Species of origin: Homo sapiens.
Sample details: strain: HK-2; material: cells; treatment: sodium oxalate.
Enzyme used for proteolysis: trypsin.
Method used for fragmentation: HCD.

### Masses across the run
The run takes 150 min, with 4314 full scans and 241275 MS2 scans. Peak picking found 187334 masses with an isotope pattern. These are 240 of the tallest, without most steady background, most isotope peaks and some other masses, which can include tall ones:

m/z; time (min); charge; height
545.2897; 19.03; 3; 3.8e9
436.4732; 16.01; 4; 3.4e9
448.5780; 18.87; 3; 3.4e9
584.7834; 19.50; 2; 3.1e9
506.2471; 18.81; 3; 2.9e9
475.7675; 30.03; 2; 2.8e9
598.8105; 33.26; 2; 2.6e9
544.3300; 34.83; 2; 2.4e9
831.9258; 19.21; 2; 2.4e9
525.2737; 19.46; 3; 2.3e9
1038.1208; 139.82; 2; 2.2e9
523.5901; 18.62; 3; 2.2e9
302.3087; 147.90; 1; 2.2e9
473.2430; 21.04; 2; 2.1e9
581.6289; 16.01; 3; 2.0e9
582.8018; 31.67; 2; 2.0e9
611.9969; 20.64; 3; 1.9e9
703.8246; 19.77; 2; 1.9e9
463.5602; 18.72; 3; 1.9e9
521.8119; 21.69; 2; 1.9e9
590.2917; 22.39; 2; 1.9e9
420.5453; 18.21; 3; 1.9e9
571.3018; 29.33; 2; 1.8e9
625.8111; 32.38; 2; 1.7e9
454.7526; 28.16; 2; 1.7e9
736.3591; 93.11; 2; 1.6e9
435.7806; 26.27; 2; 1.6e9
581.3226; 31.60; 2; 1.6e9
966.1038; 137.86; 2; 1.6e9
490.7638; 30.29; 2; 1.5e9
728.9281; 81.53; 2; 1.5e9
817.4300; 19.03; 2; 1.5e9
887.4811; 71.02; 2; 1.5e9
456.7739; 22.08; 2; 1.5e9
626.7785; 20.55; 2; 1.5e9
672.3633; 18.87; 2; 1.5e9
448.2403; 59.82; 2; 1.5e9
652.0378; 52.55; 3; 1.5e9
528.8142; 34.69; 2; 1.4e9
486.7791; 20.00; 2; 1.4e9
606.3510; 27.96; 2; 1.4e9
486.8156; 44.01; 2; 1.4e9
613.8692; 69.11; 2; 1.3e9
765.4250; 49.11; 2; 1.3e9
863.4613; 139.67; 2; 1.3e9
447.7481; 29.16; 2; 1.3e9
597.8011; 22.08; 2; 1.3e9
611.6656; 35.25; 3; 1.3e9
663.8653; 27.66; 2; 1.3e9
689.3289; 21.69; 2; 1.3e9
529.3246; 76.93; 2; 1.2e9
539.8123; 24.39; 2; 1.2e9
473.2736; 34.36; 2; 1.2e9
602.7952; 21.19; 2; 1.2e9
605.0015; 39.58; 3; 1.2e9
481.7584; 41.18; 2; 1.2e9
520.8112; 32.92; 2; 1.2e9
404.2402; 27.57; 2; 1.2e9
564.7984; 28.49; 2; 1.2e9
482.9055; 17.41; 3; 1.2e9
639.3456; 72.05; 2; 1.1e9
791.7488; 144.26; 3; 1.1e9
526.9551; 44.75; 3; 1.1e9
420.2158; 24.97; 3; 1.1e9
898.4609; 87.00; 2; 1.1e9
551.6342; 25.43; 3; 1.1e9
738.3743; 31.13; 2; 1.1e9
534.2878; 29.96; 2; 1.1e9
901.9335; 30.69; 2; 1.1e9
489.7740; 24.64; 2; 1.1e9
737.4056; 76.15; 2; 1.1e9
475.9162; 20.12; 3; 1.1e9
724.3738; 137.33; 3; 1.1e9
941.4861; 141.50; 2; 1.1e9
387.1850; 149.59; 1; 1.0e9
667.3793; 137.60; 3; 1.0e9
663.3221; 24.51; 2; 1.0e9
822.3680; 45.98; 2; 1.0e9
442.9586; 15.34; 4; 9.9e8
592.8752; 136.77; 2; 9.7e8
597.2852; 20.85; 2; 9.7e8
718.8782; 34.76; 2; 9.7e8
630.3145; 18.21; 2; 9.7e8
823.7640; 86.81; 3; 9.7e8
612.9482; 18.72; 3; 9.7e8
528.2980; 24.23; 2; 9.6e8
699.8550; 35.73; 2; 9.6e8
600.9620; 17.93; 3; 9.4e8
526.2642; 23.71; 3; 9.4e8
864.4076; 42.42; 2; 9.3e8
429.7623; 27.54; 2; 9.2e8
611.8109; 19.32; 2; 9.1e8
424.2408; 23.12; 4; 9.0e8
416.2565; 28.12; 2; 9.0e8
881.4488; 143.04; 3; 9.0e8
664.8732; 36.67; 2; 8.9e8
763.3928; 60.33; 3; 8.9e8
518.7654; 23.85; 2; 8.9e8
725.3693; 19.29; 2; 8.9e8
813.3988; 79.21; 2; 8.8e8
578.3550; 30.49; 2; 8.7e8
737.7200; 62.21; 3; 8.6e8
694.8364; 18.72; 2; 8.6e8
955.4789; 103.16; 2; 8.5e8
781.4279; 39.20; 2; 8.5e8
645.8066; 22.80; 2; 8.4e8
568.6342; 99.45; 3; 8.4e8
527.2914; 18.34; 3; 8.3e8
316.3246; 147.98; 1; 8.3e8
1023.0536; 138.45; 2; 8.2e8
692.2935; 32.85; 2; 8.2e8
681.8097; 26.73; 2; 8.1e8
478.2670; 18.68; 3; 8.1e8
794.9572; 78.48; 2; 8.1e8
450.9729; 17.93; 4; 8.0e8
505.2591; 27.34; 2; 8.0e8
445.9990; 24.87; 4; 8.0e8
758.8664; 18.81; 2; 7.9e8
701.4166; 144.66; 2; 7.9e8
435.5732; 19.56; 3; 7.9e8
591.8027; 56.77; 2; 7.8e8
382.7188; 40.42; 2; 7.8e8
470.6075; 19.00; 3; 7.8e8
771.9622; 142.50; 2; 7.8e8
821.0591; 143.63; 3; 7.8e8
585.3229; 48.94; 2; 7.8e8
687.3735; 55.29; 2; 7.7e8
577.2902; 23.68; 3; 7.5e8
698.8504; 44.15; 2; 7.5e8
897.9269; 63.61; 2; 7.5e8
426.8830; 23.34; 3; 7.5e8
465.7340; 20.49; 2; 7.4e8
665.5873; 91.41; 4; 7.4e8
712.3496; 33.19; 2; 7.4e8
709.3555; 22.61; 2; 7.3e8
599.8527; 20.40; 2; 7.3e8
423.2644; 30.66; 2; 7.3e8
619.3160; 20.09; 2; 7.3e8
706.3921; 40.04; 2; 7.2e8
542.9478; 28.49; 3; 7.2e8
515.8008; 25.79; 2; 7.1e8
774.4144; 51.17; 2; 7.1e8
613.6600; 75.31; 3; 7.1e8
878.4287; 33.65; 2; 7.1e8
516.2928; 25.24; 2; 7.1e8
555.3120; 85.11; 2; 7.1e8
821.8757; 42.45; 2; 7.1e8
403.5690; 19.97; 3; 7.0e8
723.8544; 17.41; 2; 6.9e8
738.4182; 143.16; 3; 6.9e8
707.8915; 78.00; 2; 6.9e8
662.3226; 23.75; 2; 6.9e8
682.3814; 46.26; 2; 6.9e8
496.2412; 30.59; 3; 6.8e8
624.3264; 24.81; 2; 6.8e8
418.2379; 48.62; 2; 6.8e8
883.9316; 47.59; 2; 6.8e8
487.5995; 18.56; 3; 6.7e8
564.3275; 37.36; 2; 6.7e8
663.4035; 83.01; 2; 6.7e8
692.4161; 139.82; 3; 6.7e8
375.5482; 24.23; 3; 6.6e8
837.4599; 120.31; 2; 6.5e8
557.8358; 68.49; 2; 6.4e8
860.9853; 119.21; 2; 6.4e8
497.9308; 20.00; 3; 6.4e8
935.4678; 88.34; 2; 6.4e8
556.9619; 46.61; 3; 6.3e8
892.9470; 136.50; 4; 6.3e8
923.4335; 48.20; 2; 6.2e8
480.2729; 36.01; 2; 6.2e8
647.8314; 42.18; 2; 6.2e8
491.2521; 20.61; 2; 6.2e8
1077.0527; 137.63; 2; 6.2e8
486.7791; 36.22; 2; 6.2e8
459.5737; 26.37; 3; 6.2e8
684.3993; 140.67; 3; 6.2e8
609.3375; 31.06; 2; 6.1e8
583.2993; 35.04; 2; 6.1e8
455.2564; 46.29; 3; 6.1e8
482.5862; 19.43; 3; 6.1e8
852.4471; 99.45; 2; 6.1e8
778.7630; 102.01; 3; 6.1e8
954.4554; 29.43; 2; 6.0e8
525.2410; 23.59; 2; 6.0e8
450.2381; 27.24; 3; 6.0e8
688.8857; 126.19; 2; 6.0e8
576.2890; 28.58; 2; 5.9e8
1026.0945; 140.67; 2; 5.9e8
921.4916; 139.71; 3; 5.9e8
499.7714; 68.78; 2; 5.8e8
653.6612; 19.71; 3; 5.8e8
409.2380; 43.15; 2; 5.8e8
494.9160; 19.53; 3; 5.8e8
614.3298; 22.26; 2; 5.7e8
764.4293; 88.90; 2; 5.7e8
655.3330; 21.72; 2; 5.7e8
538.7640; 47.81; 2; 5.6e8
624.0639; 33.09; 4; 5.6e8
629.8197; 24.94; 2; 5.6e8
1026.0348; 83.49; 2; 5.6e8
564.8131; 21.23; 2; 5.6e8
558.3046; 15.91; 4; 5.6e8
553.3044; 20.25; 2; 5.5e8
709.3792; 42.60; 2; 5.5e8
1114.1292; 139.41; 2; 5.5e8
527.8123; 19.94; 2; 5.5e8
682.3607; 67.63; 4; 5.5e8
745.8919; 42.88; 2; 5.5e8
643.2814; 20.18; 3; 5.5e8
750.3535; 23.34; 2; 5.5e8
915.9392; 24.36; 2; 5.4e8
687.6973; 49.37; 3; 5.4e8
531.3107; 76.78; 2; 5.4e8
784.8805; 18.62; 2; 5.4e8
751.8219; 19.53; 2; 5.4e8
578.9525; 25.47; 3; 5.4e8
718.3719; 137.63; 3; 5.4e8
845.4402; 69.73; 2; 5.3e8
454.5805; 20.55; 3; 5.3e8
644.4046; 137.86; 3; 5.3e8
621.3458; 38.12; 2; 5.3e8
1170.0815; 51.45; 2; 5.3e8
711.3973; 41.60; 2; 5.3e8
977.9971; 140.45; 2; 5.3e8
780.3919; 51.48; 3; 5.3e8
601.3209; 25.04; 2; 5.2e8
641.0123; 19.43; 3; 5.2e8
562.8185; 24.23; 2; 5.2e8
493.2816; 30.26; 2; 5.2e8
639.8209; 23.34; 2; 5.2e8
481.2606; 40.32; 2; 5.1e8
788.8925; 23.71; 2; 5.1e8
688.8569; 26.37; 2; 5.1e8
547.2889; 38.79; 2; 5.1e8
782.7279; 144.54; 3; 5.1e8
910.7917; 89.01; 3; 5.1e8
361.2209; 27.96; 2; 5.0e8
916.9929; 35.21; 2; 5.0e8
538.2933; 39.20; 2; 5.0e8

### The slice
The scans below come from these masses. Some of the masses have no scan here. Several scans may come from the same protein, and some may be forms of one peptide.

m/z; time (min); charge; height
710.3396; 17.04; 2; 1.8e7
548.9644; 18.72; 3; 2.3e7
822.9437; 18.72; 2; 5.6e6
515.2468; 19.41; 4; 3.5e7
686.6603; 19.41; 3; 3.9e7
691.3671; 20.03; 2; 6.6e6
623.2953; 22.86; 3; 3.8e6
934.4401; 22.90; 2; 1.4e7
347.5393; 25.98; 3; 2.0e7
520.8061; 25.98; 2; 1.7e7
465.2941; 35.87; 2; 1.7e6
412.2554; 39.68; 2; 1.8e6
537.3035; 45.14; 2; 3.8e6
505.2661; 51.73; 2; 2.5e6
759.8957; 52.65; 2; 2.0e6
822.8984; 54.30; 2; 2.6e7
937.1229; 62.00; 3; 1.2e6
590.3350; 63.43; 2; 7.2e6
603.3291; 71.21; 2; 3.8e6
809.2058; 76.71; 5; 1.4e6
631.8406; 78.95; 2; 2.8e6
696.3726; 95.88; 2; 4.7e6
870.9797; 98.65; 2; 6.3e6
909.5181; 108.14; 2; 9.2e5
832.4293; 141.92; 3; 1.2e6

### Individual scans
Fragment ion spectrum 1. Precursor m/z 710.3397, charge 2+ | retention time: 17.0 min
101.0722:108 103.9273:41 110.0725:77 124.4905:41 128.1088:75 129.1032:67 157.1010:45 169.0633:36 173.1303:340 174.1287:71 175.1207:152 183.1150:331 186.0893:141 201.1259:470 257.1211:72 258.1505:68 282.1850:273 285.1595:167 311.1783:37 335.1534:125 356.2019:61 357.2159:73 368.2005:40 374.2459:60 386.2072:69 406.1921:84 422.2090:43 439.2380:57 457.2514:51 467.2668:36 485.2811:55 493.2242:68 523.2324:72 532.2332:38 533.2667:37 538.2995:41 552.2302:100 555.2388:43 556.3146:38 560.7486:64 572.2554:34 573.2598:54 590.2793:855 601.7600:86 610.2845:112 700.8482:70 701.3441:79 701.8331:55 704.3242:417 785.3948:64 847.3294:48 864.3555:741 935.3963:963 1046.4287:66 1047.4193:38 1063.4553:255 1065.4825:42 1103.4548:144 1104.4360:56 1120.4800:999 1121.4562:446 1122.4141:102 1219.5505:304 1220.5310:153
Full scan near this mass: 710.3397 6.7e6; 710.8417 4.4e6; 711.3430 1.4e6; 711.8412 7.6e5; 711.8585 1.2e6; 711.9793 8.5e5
First choice: VTVGQAC[+57.0215]NPSAC[+57.0215]R
How sure: 99%
Annotation:
| m/z | ion |
|---|---|
| 101.0722 | immonium Q |
| 129.1032 | internal VG-CO |
| 157.1010 | internal VG |
| 173.1303 | a2 |
| 175.1207 | y1 |
| 183.1150 | b2-H2O |
| 186.0893 | internal GQ |
| 201.1259 | b2 |
| 258.1505 | internal TVG |
| 282.1850 | b3-H2O |
| 285.1595 | internal VGQ |
| 335.1534 | y2 |
| 357.2159 | b4 |
| 386.2072 | internal TVGQ |
| 406.1921 | y3 |
| 467.2668 | b5-H2O |
| 485.2811 | b5 |
| 493.2242 | y4 |
| 523.2324 | y9-H2O++ |
| 532.2332 | y9++ |
| 538.2995 | b6-H2O |
| 552.2302 | y10-NH3++ |
| 556.3146 | b6 |
| 560.7486 | y10++ |
| 573.2598 | y5-NH3 |
| 590.2793 | y5 |
| 601.7600 | y11-NH3++ |
| 610.2845 | y11++ |
| 701.8331 | precursor-NH3++ |
| 704.3242 | y6 |
| 847.3294 | y7-NH3 |
| 864.3555 | y7 |
| 935.3963 | y8 |
| 1046.4287 | y9-NH3 |
| 1063.4553 | y9 |
| 1103.4548 | y10-NH3 |
| 1120.4800 | y10 |
| 1219.5505 | y11 |

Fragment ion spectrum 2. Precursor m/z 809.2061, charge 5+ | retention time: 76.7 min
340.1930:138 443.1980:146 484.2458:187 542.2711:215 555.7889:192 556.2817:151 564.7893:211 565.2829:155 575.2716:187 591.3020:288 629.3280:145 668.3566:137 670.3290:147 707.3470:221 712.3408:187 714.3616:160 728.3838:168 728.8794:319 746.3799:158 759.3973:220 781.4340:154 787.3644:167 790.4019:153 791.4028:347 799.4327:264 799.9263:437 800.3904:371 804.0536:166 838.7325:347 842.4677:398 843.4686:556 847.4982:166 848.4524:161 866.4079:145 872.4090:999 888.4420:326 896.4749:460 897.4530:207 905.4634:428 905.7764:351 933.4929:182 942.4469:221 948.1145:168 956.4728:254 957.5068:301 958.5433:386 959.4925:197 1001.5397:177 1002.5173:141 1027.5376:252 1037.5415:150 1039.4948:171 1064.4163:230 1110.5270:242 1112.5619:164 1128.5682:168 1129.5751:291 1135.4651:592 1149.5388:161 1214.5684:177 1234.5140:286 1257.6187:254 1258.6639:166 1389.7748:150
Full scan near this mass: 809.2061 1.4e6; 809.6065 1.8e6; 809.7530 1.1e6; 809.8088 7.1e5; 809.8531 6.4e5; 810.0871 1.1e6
First choice: unassigned

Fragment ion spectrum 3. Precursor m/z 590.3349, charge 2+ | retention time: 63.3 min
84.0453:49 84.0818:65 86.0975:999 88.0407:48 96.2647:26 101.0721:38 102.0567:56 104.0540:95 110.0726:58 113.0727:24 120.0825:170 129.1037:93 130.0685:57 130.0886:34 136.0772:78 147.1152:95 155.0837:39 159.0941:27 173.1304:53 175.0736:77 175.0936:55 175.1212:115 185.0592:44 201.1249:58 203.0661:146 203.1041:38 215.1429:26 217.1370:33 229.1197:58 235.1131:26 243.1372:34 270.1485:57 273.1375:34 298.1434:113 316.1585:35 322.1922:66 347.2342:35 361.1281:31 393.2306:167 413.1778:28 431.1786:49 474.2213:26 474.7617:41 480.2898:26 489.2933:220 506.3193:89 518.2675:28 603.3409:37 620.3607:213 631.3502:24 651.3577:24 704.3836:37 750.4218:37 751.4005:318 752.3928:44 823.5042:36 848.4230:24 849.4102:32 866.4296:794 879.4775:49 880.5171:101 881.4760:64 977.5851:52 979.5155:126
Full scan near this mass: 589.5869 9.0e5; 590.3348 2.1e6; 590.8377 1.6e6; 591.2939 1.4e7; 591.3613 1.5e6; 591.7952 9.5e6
First choice: MAPGSYLISIK
How sure: 75%
Annotation:
| m/z | ion |
|---|---|
| 84.0818 | immonium K-NH3 |
| 86.0975 | immonium L/I |
| 104.0540 | immonium M |
| 129.1037 | y1-H2O |
| 130.0886 | y1-NH3 |
| 136.0772 | immonium Y |
| 147.1152 | y1 |
| 175.0936 | a2 |
| 347.2342 | y3 |
| 480.2898 | y9-H2O++ |
| 489.2933 | y9++ |
| 518.2675 | internal PGSYL |
| 631.3502 | internal PGSYLI |
| 823.5042 | y7 |
| 880.5171 | y8 |
| 977.5851 | y9 |

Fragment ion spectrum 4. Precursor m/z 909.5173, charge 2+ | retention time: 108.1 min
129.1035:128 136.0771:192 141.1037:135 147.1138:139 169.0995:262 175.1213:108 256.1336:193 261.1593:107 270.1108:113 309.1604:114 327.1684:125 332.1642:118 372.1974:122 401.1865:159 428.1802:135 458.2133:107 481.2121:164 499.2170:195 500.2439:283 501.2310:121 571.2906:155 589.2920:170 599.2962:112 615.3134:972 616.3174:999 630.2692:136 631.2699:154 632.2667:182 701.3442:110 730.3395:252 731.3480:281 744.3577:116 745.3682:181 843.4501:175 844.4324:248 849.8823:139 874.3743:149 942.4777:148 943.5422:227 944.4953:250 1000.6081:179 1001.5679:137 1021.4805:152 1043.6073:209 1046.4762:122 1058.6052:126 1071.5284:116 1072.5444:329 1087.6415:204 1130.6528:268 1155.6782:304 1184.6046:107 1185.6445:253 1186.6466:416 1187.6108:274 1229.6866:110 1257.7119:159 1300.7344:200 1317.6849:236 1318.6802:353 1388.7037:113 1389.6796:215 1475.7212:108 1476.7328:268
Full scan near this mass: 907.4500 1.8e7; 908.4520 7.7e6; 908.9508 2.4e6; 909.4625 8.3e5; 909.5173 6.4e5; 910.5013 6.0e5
First choice: SPFSVAVSPSLDLSK[+43.0058]IK
How sure: 30%
Annotation:
| m/z | ion |
|---|---|
| 129.1035 | y1-H2O |
| 147.1138 | y1 |
| 332.1642 | b3 |
| 401.1865 | b4-H2O |
| 500.2439 | b5-H2O |
| 571.2906 | b6-H2O |
| 589.2920 | b6 |
| 1043.6073 | y9 |
| 1130.6528 | y10 |
| 1187.6108 | b12 |
| 1229.6866 | y11 |
| 1300.7344 | y12 |

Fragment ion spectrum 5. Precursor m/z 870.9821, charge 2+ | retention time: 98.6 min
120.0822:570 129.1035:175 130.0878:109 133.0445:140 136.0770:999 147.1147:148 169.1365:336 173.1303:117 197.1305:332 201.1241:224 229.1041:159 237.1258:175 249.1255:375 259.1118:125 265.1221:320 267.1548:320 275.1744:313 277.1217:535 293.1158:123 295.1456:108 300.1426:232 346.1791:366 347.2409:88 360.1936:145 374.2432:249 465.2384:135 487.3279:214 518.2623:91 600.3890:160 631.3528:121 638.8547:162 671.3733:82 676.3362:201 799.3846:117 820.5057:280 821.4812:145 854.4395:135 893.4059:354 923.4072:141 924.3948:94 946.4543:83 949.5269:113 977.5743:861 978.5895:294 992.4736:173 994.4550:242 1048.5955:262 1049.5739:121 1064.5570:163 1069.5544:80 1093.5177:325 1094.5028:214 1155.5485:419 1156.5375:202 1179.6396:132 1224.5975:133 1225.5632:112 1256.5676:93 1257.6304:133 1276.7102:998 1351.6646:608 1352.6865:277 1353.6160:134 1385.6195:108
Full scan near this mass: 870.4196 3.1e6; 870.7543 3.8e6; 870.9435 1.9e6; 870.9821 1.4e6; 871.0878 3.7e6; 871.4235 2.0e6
First choice: VTYTPMAPGSYLISIK
How sure: 90%
Annotation:
| m/z | ion |
|---|---|
| 129.1035 | y1-H2O |
| 130.0878 | y1-NH3 |
| 136.0770 | immonium Y |
| 147.1147 | y1 |
| 173.1303 | a2 |
| 201.1241 | b2 |
| 346.1791 | b3-H2O |
| 465.2384 | b4 |
| 518.2623 | internal PGSYL |
| 631.3528 | internal PGSYLI |
| 638.8547 | y12++ |
| 977.5743 | y9 |
| 1048.5955 | y10 |
| 1179.6396 | y11 |
| 1276.7102 | y12 |

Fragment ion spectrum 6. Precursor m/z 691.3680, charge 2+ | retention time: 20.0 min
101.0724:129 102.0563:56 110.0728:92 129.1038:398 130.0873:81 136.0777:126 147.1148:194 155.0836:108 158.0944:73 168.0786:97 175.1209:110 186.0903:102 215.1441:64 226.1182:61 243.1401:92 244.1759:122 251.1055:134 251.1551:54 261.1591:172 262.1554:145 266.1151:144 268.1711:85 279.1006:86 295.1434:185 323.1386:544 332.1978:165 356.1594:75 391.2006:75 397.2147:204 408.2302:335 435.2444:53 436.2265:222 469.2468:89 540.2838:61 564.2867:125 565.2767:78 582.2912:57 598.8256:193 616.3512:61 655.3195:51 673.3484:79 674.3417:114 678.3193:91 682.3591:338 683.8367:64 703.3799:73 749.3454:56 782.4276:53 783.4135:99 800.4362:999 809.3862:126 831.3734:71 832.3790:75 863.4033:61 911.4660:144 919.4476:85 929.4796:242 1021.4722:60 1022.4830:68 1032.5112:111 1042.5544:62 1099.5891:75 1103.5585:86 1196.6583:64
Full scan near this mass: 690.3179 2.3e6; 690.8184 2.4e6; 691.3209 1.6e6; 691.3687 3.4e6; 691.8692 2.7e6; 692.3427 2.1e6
First choice: QGPGLEPSGNIANK
How sure: 99%
Annotation:
| m/z | ion |
|---|---|
| 101.0724 | a1 |
| 102.0563 | immonium E |
| 129.1038 | y1-H2O |
| 130.0873 | y1-NH3 |
| 147.1148 | y1 |
| 155.0836 | internal GP |
| 158.0944 | a2 |
| 168.0786 | b2-H2O |
| 186.0903 | b2 |
| 261.1591 | y2 |
| 266.1151 | b3-NH3 |
| 268.1711 | internal PGL |
| 323.1386 | b4-NH3 |
| 332.1978 | y3 |
| 356.1594 | internal PSGN |
| 397.2147 | internal PGLE |
| 435.2444 | b5-H2O |
| 436.2265 | b5-NH3 |
| 469.2468 | internal PSGNI |
| 540.2838 | internal PSGNIA |
| 564.2867 | b6-H2O |
| 582.2912 | b6 |
| 598.8256 | y12++ |
| 616.3512 | y6 |
| 682.3591 | precursor-H2O++ |
| 703.3799 | y7 |
| 782.4276 | y8-H2O |
| 783.4135 | y8-NH3 |
| 800.4362 | y8 |
| 911.4660 | y9-H2O |
| 919.4476 | b10-H2O |
| 929.4796 | y9 |
| 1099.5891 | y11 |
| 1103.5585 | b12-H2O |

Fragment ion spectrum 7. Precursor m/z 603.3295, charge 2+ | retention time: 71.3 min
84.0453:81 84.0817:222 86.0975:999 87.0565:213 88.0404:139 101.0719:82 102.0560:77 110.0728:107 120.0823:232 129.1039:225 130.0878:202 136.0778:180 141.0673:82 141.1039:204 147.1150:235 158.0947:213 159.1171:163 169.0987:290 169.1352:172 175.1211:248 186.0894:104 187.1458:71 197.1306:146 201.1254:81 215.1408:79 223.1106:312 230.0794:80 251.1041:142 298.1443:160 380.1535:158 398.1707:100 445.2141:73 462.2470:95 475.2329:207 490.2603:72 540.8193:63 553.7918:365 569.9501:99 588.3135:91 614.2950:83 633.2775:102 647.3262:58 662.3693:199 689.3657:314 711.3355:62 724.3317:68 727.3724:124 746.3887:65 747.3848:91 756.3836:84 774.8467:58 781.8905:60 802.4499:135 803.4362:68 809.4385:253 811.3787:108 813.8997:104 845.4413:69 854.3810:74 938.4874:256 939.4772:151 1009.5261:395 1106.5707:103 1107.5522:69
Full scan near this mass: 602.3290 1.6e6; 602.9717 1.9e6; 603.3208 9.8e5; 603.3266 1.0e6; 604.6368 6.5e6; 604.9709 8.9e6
First choice: VPAEFSIWTR
How sure: 99%
Annotation:
| m/z | ion |
|---|---|
| 84.0453 | immonium E-H2O |
| 86.0975 | immonium L/I |
| 102.0560 | immonium E |
| 120.0823 | immonium F |
| 158.0947 | y1-NH3 |
| 169.1352 | a2 |
| 175.1211 | y1 |
| 197.1306 | b2 |
| 298.1443 | internal PAE |
| 445.2141 | internal PAEF |
| 462.2470 | y3 |
| 553.7918 | y9++ |
| 662.3693 | y5 |
| 809.4385 | y6 |
| 938.4874 | y7 |
| 1009.5261 | y8 |
| 1106.5707 | y9 |

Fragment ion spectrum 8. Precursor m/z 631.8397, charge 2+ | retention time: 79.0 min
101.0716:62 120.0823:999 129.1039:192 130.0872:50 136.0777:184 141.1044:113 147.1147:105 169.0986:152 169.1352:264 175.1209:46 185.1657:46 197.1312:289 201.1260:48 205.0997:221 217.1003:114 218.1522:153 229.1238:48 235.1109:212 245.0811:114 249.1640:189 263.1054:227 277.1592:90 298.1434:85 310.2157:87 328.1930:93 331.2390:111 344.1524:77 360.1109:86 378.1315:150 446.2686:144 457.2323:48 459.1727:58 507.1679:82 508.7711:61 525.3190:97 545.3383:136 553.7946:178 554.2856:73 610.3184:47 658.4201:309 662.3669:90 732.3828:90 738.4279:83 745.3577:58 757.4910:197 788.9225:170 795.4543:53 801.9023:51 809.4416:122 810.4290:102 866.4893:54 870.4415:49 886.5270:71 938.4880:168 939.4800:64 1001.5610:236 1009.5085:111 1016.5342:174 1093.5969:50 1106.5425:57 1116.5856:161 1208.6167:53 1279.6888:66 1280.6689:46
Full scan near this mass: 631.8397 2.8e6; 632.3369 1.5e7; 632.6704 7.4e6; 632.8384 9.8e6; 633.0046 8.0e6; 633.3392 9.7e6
Compared with scan 7, the neutral mass is about 57.02 Da heavier. Shared peaks include that scan's y1, y5, y6, y7, y8 and y9++.
First choice: GVPAEFSIWTR
How sure: 90%
Annotation:
| m/z | ion |
|---|---|
| 120.0823 | immonium F |
| 129.1039 | a2 |
| 175.1209 | y1 |
| 298.1434 | internal PAE |
| 553.7946 | y9++ |
| 662.3669 | y5 |
| 809.4416 | y6 |
| 938.4880 | y7 |
| 1009.5085 | y8 |
| 1106.5425 | y9 |

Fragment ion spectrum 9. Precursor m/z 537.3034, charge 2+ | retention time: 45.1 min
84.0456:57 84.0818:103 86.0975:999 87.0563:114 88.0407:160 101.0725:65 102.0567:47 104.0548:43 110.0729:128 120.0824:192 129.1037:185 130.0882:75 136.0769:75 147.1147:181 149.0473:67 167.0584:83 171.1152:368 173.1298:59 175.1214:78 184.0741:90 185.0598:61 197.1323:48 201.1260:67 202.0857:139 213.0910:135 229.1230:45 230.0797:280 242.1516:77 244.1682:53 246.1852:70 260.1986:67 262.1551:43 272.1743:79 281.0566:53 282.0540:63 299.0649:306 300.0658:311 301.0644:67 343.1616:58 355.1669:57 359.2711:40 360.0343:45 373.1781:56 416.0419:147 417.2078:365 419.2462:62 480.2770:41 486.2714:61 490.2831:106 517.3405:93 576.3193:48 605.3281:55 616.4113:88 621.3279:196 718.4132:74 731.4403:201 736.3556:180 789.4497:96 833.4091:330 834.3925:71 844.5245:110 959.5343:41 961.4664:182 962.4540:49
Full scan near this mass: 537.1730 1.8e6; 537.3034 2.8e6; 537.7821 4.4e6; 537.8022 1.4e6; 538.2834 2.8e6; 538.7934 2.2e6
First choice: NLDDKELVK
How sure: 75%
Other candidates: NDLDKELVK (confidence 10%)
Annotation (top candidate):
| m/z | ion |
|---|---|
| 84.0456 | immonium E-H2O |
| 84.0818 | immonium K-NH3 |
| 86.0975 | immonium L/I |
| 87.0563 | a1 |
| 88.0407 | immonium D |
| 102.0567 | immonium E |
| 129.1037 | y1-H2O |
| 130.0882 | y1-NH3 |
| 147.1147 | y1 |
| 246.1852 | y2 |
| 343.1616 | b3 |
| 355.1669 | internal DKE-H2O |
| 359.2711 | y3 |
| 373.1781 | internal DKE |
| 480.2770 | y8++ |
| 616.4113 | y5 |
| 731.4403 | y6 |

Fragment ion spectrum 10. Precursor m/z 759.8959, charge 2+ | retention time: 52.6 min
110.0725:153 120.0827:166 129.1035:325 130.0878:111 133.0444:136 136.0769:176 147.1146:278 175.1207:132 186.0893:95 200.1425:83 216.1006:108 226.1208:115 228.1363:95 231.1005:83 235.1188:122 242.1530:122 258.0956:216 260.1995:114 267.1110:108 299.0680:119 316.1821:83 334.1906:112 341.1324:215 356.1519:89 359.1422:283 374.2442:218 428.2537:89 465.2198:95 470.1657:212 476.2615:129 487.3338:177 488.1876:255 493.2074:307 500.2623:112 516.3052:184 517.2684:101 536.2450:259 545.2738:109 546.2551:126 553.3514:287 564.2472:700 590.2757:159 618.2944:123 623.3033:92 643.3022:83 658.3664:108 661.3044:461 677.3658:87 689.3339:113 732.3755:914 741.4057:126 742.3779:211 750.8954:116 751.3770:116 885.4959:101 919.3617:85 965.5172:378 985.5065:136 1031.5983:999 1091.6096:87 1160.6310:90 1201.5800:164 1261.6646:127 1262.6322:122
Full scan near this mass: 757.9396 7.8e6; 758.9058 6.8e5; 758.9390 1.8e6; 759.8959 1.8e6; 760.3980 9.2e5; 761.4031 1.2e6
First choice: C[+57.0215]PTEPGNYIINIK
How sure: 99%
Annotation:
| m/z | ion |
|---|---|
| 129.1035 | y1-H2O |
| 130.0878 | y1-NH3 |
| 133.0444 | a1 |
| 136.0769 | immonium Y |
| 147.1146 | y1 |
| 258.0956 | b2 |
| 260.1995 | y2 |
| 341.1324 | b3-H2O |
| 359.1422 | b3 |
| 374.2442 | y3 |
| 470.1657 | b4-H2O |
| 487.3338 | y4 |
| 488.1876 | b4 |
| 516.3052 | y9++ |
| 545.2738 | internal PGNYI |
| 658.3664 | internal PGNYII |
| 750.8954 | precursor-H2O++ |
| 751.3770 | precursor-NH3++ |
| 919.3617 | b8 |
| 1031.5983 | y9 |
| 1160.6310 | y10 |

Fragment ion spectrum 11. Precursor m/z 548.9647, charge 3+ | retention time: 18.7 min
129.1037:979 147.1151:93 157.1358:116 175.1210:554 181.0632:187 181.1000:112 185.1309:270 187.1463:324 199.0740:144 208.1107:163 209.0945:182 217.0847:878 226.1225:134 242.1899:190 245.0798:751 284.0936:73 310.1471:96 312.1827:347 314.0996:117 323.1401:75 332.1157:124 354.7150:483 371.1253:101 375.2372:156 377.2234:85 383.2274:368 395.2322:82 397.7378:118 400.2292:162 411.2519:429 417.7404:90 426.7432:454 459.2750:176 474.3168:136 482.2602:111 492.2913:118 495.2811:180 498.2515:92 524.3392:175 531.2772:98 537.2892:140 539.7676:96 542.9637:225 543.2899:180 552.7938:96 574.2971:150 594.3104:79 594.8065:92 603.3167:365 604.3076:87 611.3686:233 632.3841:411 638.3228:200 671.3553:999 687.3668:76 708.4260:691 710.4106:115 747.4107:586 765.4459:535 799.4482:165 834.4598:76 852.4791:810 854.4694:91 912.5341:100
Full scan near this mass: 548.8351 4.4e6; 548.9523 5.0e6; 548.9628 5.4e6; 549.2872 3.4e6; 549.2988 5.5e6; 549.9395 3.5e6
First choice: QPTITDNKDGTVTVR
How sure: 99%
Annotation:
| m/z | ion |
|---|---|
| 175.1210 | y1 |
| 208.1107 | b2-H2O |
| 209.0945 | b2-NH3 |
| 226.1225 | b2 |
| 310.1471 | b3-NH3 |
| 375.2372 | y3 |
| 474.3168 | y4 |
| 495.2811 | y9++ |
| 498.2515 | b9-H2O++ |
| 542.9637 | precursor-H2O+++ |
| 543.2899 | precursor-NH3+++ |
| 552.7938 | y10++ |
| 594.3104 | y11-H2O++ |
| 594.8065 | y11-NH3++ |
| 603.3167 | y11++ |
| 632.3841 | y6 |
| 638.3228 | b6-H2O |
| 747.4107 | y7 |

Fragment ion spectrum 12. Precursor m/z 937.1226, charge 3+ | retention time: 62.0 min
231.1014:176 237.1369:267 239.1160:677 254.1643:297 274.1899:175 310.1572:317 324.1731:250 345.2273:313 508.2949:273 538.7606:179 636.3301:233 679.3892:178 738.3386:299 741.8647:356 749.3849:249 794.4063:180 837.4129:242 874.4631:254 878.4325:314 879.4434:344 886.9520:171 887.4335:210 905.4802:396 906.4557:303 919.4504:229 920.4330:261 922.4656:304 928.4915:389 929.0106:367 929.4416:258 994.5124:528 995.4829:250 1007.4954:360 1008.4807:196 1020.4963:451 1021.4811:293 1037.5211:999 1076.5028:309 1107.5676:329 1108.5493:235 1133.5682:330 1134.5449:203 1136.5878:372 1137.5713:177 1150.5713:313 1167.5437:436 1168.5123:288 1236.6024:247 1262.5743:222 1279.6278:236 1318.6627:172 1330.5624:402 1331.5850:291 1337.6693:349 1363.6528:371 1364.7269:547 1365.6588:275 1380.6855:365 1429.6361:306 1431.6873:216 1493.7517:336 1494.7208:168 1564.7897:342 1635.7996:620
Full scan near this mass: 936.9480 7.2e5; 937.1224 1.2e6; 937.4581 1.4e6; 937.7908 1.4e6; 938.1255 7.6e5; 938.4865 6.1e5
First choice: VHSPSGALEEC[+57.0215]YVTEIDQDK[+43.0058]YAVR
How sure: 90%
Annotation:
| m/z | ion |
|---|---|
| 237.1369 | b2 |
| 274.1899 | y2 |
| 345.2273 | y3 |
| 508.2949 | y4 |
| 679.3892 | y5 |
| 749.3849 | b8 |
| 794.4063 | y6 |
| 878.4325 | b9 |
| 879.4434 | b9 isotope |
| 922.4656 | y7 |
| 1007.4954 | b10 |
| 1037.5211 | y8 |
| 1133.5682 | y9-NH3 |
| 1150.5713 | y9 |
| 1279.6278 | y10 |
| 1330.5624 | b12 |
| 1363.6528 | y11-NH3 |
| 1380.6855 | y11 |
| 1429.6361 | b13 |

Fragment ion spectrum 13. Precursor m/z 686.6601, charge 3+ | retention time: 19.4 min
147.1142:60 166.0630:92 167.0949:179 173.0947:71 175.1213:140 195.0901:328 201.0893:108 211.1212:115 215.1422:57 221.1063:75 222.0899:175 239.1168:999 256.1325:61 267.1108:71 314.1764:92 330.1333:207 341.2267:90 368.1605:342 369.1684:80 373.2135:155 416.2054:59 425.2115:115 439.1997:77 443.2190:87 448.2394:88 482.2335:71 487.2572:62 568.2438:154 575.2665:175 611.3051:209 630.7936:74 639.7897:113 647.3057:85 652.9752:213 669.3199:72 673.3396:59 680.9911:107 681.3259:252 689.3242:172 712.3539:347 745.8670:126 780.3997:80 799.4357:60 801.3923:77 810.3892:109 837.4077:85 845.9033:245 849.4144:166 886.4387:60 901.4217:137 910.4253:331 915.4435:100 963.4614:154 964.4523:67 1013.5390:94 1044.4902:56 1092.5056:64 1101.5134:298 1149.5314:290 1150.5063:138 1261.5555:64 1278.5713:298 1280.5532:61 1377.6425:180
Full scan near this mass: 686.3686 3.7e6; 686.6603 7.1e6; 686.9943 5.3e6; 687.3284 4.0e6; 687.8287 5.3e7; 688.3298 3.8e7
First choice: THEAEIVEGENHTYC[+57.0215]IR
How sure: 99%
Annotation:
| m/z | ion |
|---|---|
| 173.0947 | internal EA-CO |
| 175.1213 | y1 |
| 201.0893 | internal EA |
| 211.1212 | a2 |
| 221.1063 | b2-H2O |
| 239.1168 | b2 |
| 267.1108 | internal HE |
| 314.1764 | internal AEI |
| 330.1333 | internal EAE |
| 368.1605 | b3 |
| 416.2054 | y6-H2O++ |
| 425.2115 | y6++ |
| 439.1997 | b4 |
| 443.2190 | internal EAEI |
| 448.2394 | y3 |
| 482.2335 | y7++ |
| 568.2438 | b5 |
| 575.2665 | y9++ |
| 611.3051 | y4 |
| 639.7897 | y10++ |
| 652.9752 | y16+++ |
| 681.3259 | b6 |
| 689.3242 | y11++ |
| 712.3539 | y5 |
| 745.8670 | y12++ |
| 780.3997 | b7 |
| 810.3892 | y13++ |
| 845.9033 | y14++ |
| 849.4144 | y6 |
| 901.4217 | y15-H2O++ |
| 910.4253 | y15++ |
| 963.4614 | y7 |
| 1092.5056 | y8 |
| 1149.5314 | y9 |
| 1278.5713 | y10 |
| 1377.6425 | y11 |

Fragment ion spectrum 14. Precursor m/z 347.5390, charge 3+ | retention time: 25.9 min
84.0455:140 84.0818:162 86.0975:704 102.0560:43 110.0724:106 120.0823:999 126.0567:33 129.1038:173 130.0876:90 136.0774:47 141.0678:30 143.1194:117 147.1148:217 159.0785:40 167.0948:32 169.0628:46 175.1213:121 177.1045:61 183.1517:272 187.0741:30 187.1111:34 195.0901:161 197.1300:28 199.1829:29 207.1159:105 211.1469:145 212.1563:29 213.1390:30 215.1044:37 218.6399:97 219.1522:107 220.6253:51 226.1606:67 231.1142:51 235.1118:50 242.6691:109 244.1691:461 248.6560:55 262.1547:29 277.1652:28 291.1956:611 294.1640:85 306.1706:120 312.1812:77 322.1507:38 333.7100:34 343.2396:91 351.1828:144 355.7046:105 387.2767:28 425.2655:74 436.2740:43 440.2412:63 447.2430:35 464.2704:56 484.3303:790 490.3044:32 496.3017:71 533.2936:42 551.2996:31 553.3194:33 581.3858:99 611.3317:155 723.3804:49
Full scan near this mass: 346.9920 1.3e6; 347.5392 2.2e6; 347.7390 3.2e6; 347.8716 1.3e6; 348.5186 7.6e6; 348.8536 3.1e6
First choice: GHVGISFVPK
How sure: 99%
Annotation:
| m/z | ion |
|---|---|
| 84.0818 | immonium K-NH3 |
| 86.0975 | immonium L/I |
| 110.0724 | immonium H |
| 120.0823 | immonium F |
| 129.1038 | y1-H2O |
| 130.0876 | y1-NH3 |
| 147.1148 | y1 |
| 167.0948 | a2 |
| 195.0901 | b2 |
| 244.1691 | y2 |
| 294.1640 | b3 |
| 343.2396 | y3 |
| 351.1828 | b4 |
| 436.2740 | a5 |
| 464.2704 | b5 |
| 490.3044 | y4 |
| 533.2936 | b6-H2O |
| 551.2996 | b6 |

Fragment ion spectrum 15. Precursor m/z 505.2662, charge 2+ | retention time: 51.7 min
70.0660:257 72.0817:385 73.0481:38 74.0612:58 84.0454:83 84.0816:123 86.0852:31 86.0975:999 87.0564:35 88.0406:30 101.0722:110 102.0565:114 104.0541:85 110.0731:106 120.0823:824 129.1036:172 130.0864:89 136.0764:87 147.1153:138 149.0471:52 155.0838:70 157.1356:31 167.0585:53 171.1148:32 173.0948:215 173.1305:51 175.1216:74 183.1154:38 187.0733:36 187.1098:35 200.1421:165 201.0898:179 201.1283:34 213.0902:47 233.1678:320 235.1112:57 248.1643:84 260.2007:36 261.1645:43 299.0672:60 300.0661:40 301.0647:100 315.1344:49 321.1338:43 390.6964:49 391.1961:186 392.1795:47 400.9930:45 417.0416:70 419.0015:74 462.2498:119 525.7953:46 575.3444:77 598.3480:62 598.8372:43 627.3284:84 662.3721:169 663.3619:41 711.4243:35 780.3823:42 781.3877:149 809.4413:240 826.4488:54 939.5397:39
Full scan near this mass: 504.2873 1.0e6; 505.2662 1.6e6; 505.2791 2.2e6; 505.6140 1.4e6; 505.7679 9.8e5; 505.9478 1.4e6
First choice: AEFSIWTR
How sure: 40%
Annotation:
| m/z | ion |
|---|---|
| 74.0612 | immonium T |
| 84.0454 | immonium E-H2O |
| 86.0975 | immonium L/I |
| 102.0565 | immonium E |
| 120.0823 | immonium F |
| 173.0948 | a2 |
| 175.1216 | y1 |
| 201.0898 | b2 |
| 462.2498 | y3 |
| 662.3721 | y5 |
| 809.4413 | y6 |

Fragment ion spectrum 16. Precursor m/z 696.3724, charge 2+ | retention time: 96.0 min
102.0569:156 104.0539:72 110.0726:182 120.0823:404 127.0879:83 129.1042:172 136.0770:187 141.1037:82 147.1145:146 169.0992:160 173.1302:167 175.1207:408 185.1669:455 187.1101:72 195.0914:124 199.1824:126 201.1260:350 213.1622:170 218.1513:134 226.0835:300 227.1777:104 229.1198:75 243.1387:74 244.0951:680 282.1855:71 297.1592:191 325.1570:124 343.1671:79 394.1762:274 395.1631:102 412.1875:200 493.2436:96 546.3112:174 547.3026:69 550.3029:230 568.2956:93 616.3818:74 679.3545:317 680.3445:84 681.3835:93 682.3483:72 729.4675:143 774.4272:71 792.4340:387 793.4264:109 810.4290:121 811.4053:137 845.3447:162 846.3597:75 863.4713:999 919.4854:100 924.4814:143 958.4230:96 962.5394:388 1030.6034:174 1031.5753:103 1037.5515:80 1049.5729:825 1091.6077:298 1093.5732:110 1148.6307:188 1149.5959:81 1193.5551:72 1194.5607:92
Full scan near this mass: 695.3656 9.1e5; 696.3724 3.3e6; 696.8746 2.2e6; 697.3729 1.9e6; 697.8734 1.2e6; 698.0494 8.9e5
First choice: ENVSVALEFLDR
How sure: 99%
Annotation:
| m/z | ion |
|---|---|
| 102.0569 | a1 |
| 120.0823 | immonium F |
| 169.0992 | internal VS-H2O |
| 175.1207 | y1 |
| 187.1101 | internal VS |
| 201.1260 | internal LD-CO |
| 226.0835 | b2-H2O |
| 229.1198 | internal LD |
| 243.1387 | internal LE |
| 244.0951 | b2 |
| 325.1570 | b3-H2O |
| 343.1671 | b3 |
| 412.1875 | b4-H2O |
| 550.3029 | y4 |
| 679.3545 | y5 |
| 774.4272 | y6-H2O |
| 792.4340 | y6 |
| 863.4713 | y7 |
| 962.5394 | y8 |
| 1049.5729 | y9 |

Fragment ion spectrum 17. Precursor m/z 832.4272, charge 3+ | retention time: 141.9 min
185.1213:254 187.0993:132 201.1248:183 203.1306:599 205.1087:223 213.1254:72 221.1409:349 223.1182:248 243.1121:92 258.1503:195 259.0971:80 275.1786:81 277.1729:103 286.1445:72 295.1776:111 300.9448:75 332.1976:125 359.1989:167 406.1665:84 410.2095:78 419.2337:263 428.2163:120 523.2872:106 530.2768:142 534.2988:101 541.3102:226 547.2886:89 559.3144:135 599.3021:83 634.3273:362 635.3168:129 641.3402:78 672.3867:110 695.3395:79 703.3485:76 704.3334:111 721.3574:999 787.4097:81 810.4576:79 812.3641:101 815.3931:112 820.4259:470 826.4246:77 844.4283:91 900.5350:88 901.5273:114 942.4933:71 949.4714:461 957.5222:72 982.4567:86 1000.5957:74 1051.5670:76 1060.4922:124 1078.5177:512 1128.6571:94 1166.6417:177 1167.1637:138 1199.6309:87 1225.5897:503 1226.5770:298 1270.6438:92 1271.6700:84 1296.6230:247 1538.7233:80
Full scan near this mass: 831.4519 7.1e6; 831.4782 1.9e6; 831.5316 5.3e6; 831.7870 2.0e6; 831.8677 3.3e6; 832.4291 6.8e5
First choice: SAVTSLLDGLNQAFEEVSSQSGGAK
How sure: 99%
Annotation:
| m/z | ion |
|---|---|
| 201.1248 | y2-NH3 |
| 243.1121 | internal NQ |
| 258.1503 | b3 |
| 259.0971 | internal EE |
| 275.1786 | y3 |
| 286.1445 | internal LDG |
| 332.1976 | y4 |
| 359.1989 | b4 |
| 406.1665 | internal FEE |
| 419.2337 | y5 |
| 428.2163 | b5-H2O |
| 541.3102 | b6-H2O |
| 547.2886 | y6 |
| 559.3144 | b6 |
| 634.3273 | y7 |
| 672.3867 | b7 |
| 703.3485 | y8-H2O |
| 704.3334 | y8-NH3 |
| 721.3574 | y8 |
| 787.4097 | b8 |
| 820.4259 | y9 |
| 826.4246 | precursor-H2O+++ |
| 844.4283 | b9 |
| 949.4714 | y10 |
| 957.5222 | b10 |
| 1060.4922 | y11-H2O |
| 1078.5177 | y11 |
| 1199.6309 | b12 |
| 1225.5897 | y12 |
| 1270.6438 | b13 |
| 1296.6230 | y13 |
| 1538.7233 | y15 |

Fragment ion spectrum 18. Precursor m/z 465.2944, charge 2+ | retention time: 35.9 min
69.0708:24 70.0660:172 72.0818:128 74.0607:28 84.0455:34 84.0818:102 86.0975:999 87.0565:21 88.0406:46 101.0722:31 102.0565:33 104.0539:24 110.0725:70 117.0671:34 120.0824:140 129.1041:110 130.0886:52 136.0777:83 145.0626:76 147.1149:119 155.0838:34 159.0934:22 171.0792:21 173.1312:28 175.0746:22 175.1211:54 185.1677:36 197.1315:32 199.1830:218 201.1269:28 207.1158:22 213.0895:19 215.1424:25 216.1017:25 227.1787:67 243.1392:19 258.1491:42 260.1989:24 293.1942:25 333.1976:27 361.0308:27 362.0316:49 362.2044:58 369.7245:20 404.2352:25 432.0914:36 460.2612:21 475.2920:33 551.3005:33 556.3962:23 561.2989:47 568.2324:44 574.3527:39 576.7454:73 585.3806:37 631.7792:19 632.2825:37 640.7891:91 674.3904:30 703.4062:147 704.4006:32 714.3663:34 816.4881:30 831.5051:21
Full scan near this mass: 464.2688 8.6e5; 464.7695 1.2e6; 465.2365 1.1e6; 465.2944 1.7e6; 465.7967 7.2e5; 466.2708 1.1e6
First choice: LLEVLSQK
How sure: 99%
Annotation:
| m/z | ion |
|---|---|
| 72.0818 | immonium V |
| 84.0455 | immonium E-H2O |
| 84.0818 | immonium K-NH3 |
| 86.0975 | immonium L/I |
| 101.0722 | immonium Q |
| 102.0565 | immonium E |
| 129.1041 | y1-H2O |
| 130.0886 | y1-NH3 |
| 147.1149 | y1 |
| 173.1312 | internal LS-CO |
| 199.1830 | a2 |
| 201.1269 | internal LS |
| 216.1017 | internal SQ |
| 227.1787 | b2 |
| 258.1491 | y2-NH3 |
| 362.2044 | y3 |
| 475.2920 | y4 |
| 574.3527 | y5 |
| 703.4062 | y6 |
| 816.4881 | y7 |

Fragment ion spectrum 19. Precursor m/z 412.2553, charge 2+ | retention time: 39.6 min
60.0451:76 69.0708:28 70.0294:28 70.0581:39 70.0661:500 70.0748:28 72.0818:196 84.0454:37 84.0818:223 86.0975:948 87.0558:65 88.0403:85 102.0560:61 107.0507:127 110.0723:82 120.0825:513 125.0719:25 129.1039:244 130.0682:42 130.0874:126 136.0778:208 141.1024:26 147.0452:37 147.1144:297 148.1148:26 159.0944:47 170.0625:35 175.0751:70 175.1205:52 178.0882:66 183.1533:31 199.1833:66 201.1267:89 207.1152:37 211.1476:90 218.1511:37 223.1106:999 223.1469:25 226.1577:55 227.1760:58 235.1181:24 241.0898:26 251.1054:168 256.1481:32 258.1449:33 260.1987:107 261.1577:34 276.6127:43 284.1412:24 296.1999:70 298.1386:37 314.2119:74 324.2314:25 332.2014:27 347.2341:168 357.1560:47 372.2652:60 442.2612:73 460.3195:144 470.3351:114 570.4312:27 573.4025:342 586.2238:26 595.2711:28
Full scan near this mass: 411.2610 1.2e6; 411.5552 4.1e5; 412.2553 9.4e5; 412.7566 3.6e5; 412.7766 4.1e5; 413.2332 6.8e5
First choice: SYLISIK
How sure: 99%
Annotation:
| m/z | ion |
|---|---|
| 60.0451 | a1 |
| 84.0818 | immonium K-NH3 |
| 86.0975 | immonium L/I |
| 129.1039 | y1-H2O |
| 130.0874 | y1-NH3 |
| 136.0778 | immonium Y |
| 147.1144 | y1 |
| 199.1833 | internal LI-CO |
| 201.1267 | internal IS |
| 223.1106 | a2 |
| 227.1760 | internal LI |
| 251.1054 | b2 |
| 260.1987 | y2 |
| 296.1999 | internal LIS-H2O |
| 314.2119 | internal LIS |
| 347.2341 | y3 |
| 460.3195 | y4 |
| 573.4025 | y5 |

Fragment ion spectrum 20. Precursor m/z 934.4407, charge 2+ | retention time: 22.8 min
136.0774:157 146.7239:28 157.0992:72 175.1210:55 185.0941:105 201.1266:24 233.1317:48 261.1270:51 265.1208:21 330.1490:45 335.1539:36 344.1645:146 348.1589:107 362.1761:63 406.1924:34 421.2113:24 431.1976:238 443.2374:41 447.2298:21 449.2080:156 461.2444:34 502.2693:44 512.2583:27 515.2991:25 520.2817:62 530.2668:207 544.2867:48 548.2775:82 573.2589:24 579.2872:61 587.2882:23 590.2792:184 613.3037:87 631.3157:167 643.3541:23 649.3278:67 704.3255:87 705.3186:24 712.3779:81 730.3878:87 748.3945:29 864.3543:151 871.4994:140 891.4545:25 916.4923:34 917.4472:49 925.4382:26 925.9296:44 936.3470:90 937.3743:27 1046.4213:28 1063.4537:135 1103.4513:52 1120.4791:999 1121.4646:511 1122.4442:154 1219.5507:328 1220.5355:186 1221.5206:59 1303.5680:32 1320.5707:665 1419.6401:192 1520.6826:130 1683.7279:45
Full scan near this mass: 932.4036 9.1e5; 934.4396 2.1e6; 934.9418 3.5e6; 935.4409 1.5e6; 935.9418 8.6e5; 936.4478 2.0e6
Relative to scan 1, the neutral mass is about 448.20 Da heavier. Shared peaks include that scan's y2, y3, y5, y6, y7, y9, y10 and y11. Moved by the same mass: that scan's b2 to 649.3278 (b6 here).
First choice: SPYTVTVGQAC[+57.0215]NPSAC[+57.0215]R
How sure: 99%
Annotation:
| m/z | ion |
|---|---|
| 136.0774 | immonium Y |
| 157.0992 | a2 |
| 175.1210 | y1 |
| 185.0941 | b2 |
| 201.1266 | internal TV |
| 233.1317 | internal PY-CO |
| 261.1270 | internal PY |
| 265.1208 | internal YT |
| 330.1490 | b3-H2O |
| 335.1539 | y2 |
| 344.1645 | internal PYT-H2O |
| 348.1589 | b3 |
| 362.1761 | internal PYT |
| 406.1924 | y3 |
| 421.2113 | a4 |
| 431.1976 | b4-H2O |
| 449.2080 | b4 |
| 461.2444 | internal PYTV |
| 520.2817 | a5 |
| 530.2668 | b5-H2O |
| 548.2775 | b5 |
| 573.2589 | y5-NH3 |
| 590.2792 | y5 |
| 631.3157 | b6-H2O |
| 649.3278 | b6 |
| 704.3255 | y6 |
| 730.3878 | b7-H2O |
| 748.3945 | b7 |
| 864.3543 | y7 |
| 925.4382 | precursor-H2O++ |
| 925.9296 | precursor-NH3++ |
| 1046.4213 | y9-NH3 |
| 1063.4537 | y9 |
| 1103.4513 | y10-NH3 |
| 1120.4791 | y10 |
| 1219.5507 | y11 |
| 1303.5680 | y12-NH3 |

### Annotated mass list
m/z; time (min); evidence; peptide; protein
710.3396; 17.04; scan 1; VTVGQAC[+57.0215]NPSAC[+57.0215]R; FLNA
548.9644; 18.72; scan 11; QPTITDNKDGTVTVR; FLNA
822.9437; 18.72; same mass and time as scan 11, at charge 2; QPTITDNKDGTVTVR; FLNA
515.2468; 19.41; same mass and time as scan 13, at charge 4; THEAEIVEGENHTYC[+57.0215]IR; FLNA
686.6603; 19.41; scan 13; THEAEIVEGENHTYC[+57.0215]IR; FLNA
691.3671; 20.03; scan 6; QGPGLEPSGNIANK; FLNA
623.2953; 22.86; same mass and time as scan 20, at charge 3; SPYTVTVGQAC[+57.0215]NPSAC[+57.0215]R; FLNA
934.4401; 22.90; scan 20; SPYTVTVGQAC[+57.0215]NPSAC[+57.0215]R; FLNA
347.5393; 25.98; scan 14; GHVGISFVPK; FLNA
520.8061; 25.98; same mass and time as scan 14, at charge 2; GHVGISFVPK; FLNA
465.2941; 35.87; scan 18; LLEVLSQK; FLNA (or a close relative)
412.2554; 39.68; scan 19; SYLISIK; FLNA
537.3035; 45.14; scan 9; NLDDKELVK (uncertain); SYNE1, if the peptide is right
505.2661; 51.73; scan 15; AEFSIWTR (only a guess); FLNA (or a close relative), if the peptide is right
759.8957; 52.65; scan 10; C[+57.0215]PTEPGNYIINIK; FLNA
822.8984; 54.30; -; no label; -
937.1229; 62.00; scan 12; VHSPSGALEEC[+57.0215]YVTEIDQDK[+43.0058]YAVR; FLNA
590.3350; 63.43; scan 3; MAPGSYLISIK (uncertain); FLNA, if the peptide is right
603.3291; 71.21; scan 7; VPAEFSIWTR; FLNA (or a close relative)
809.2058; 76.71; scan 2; no label; -
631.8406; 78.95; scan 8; GVPAEFSIWTR; FLNA (or a close relative)
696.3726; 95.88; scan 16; ENVSVALEFLDR; FLNA (or a close relative)
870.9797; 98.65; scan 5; VTYTPMAPGSYLISIK; FLNA
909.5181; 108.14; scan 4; SPFSVAVSPSLDLSK[+43.0058]IK (only a guess); FLNA, if the peptide is right
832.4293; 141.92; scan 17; SAVTSLLDGLNQAFEEVSSQSGGAK; SYNE1

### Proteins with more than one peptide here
- Scans 1, 5, 6, 7, 8, 10, 11, 12, 13, 14, 16, 18, 19 and 20: 14 peptides of Filamin-A (FLNA, P21333). These scans cover residues 80-87, 105-116, 387-400, 468-484, 1817-1831, 2005-2014, 2107-2119, 2185-2201, 2254-2264, 2368-2391 and 2485-2500 of its 2647 residues. 4 of the peptides could also come from a close relative. Scans 3, 4 and 15 may belong here too.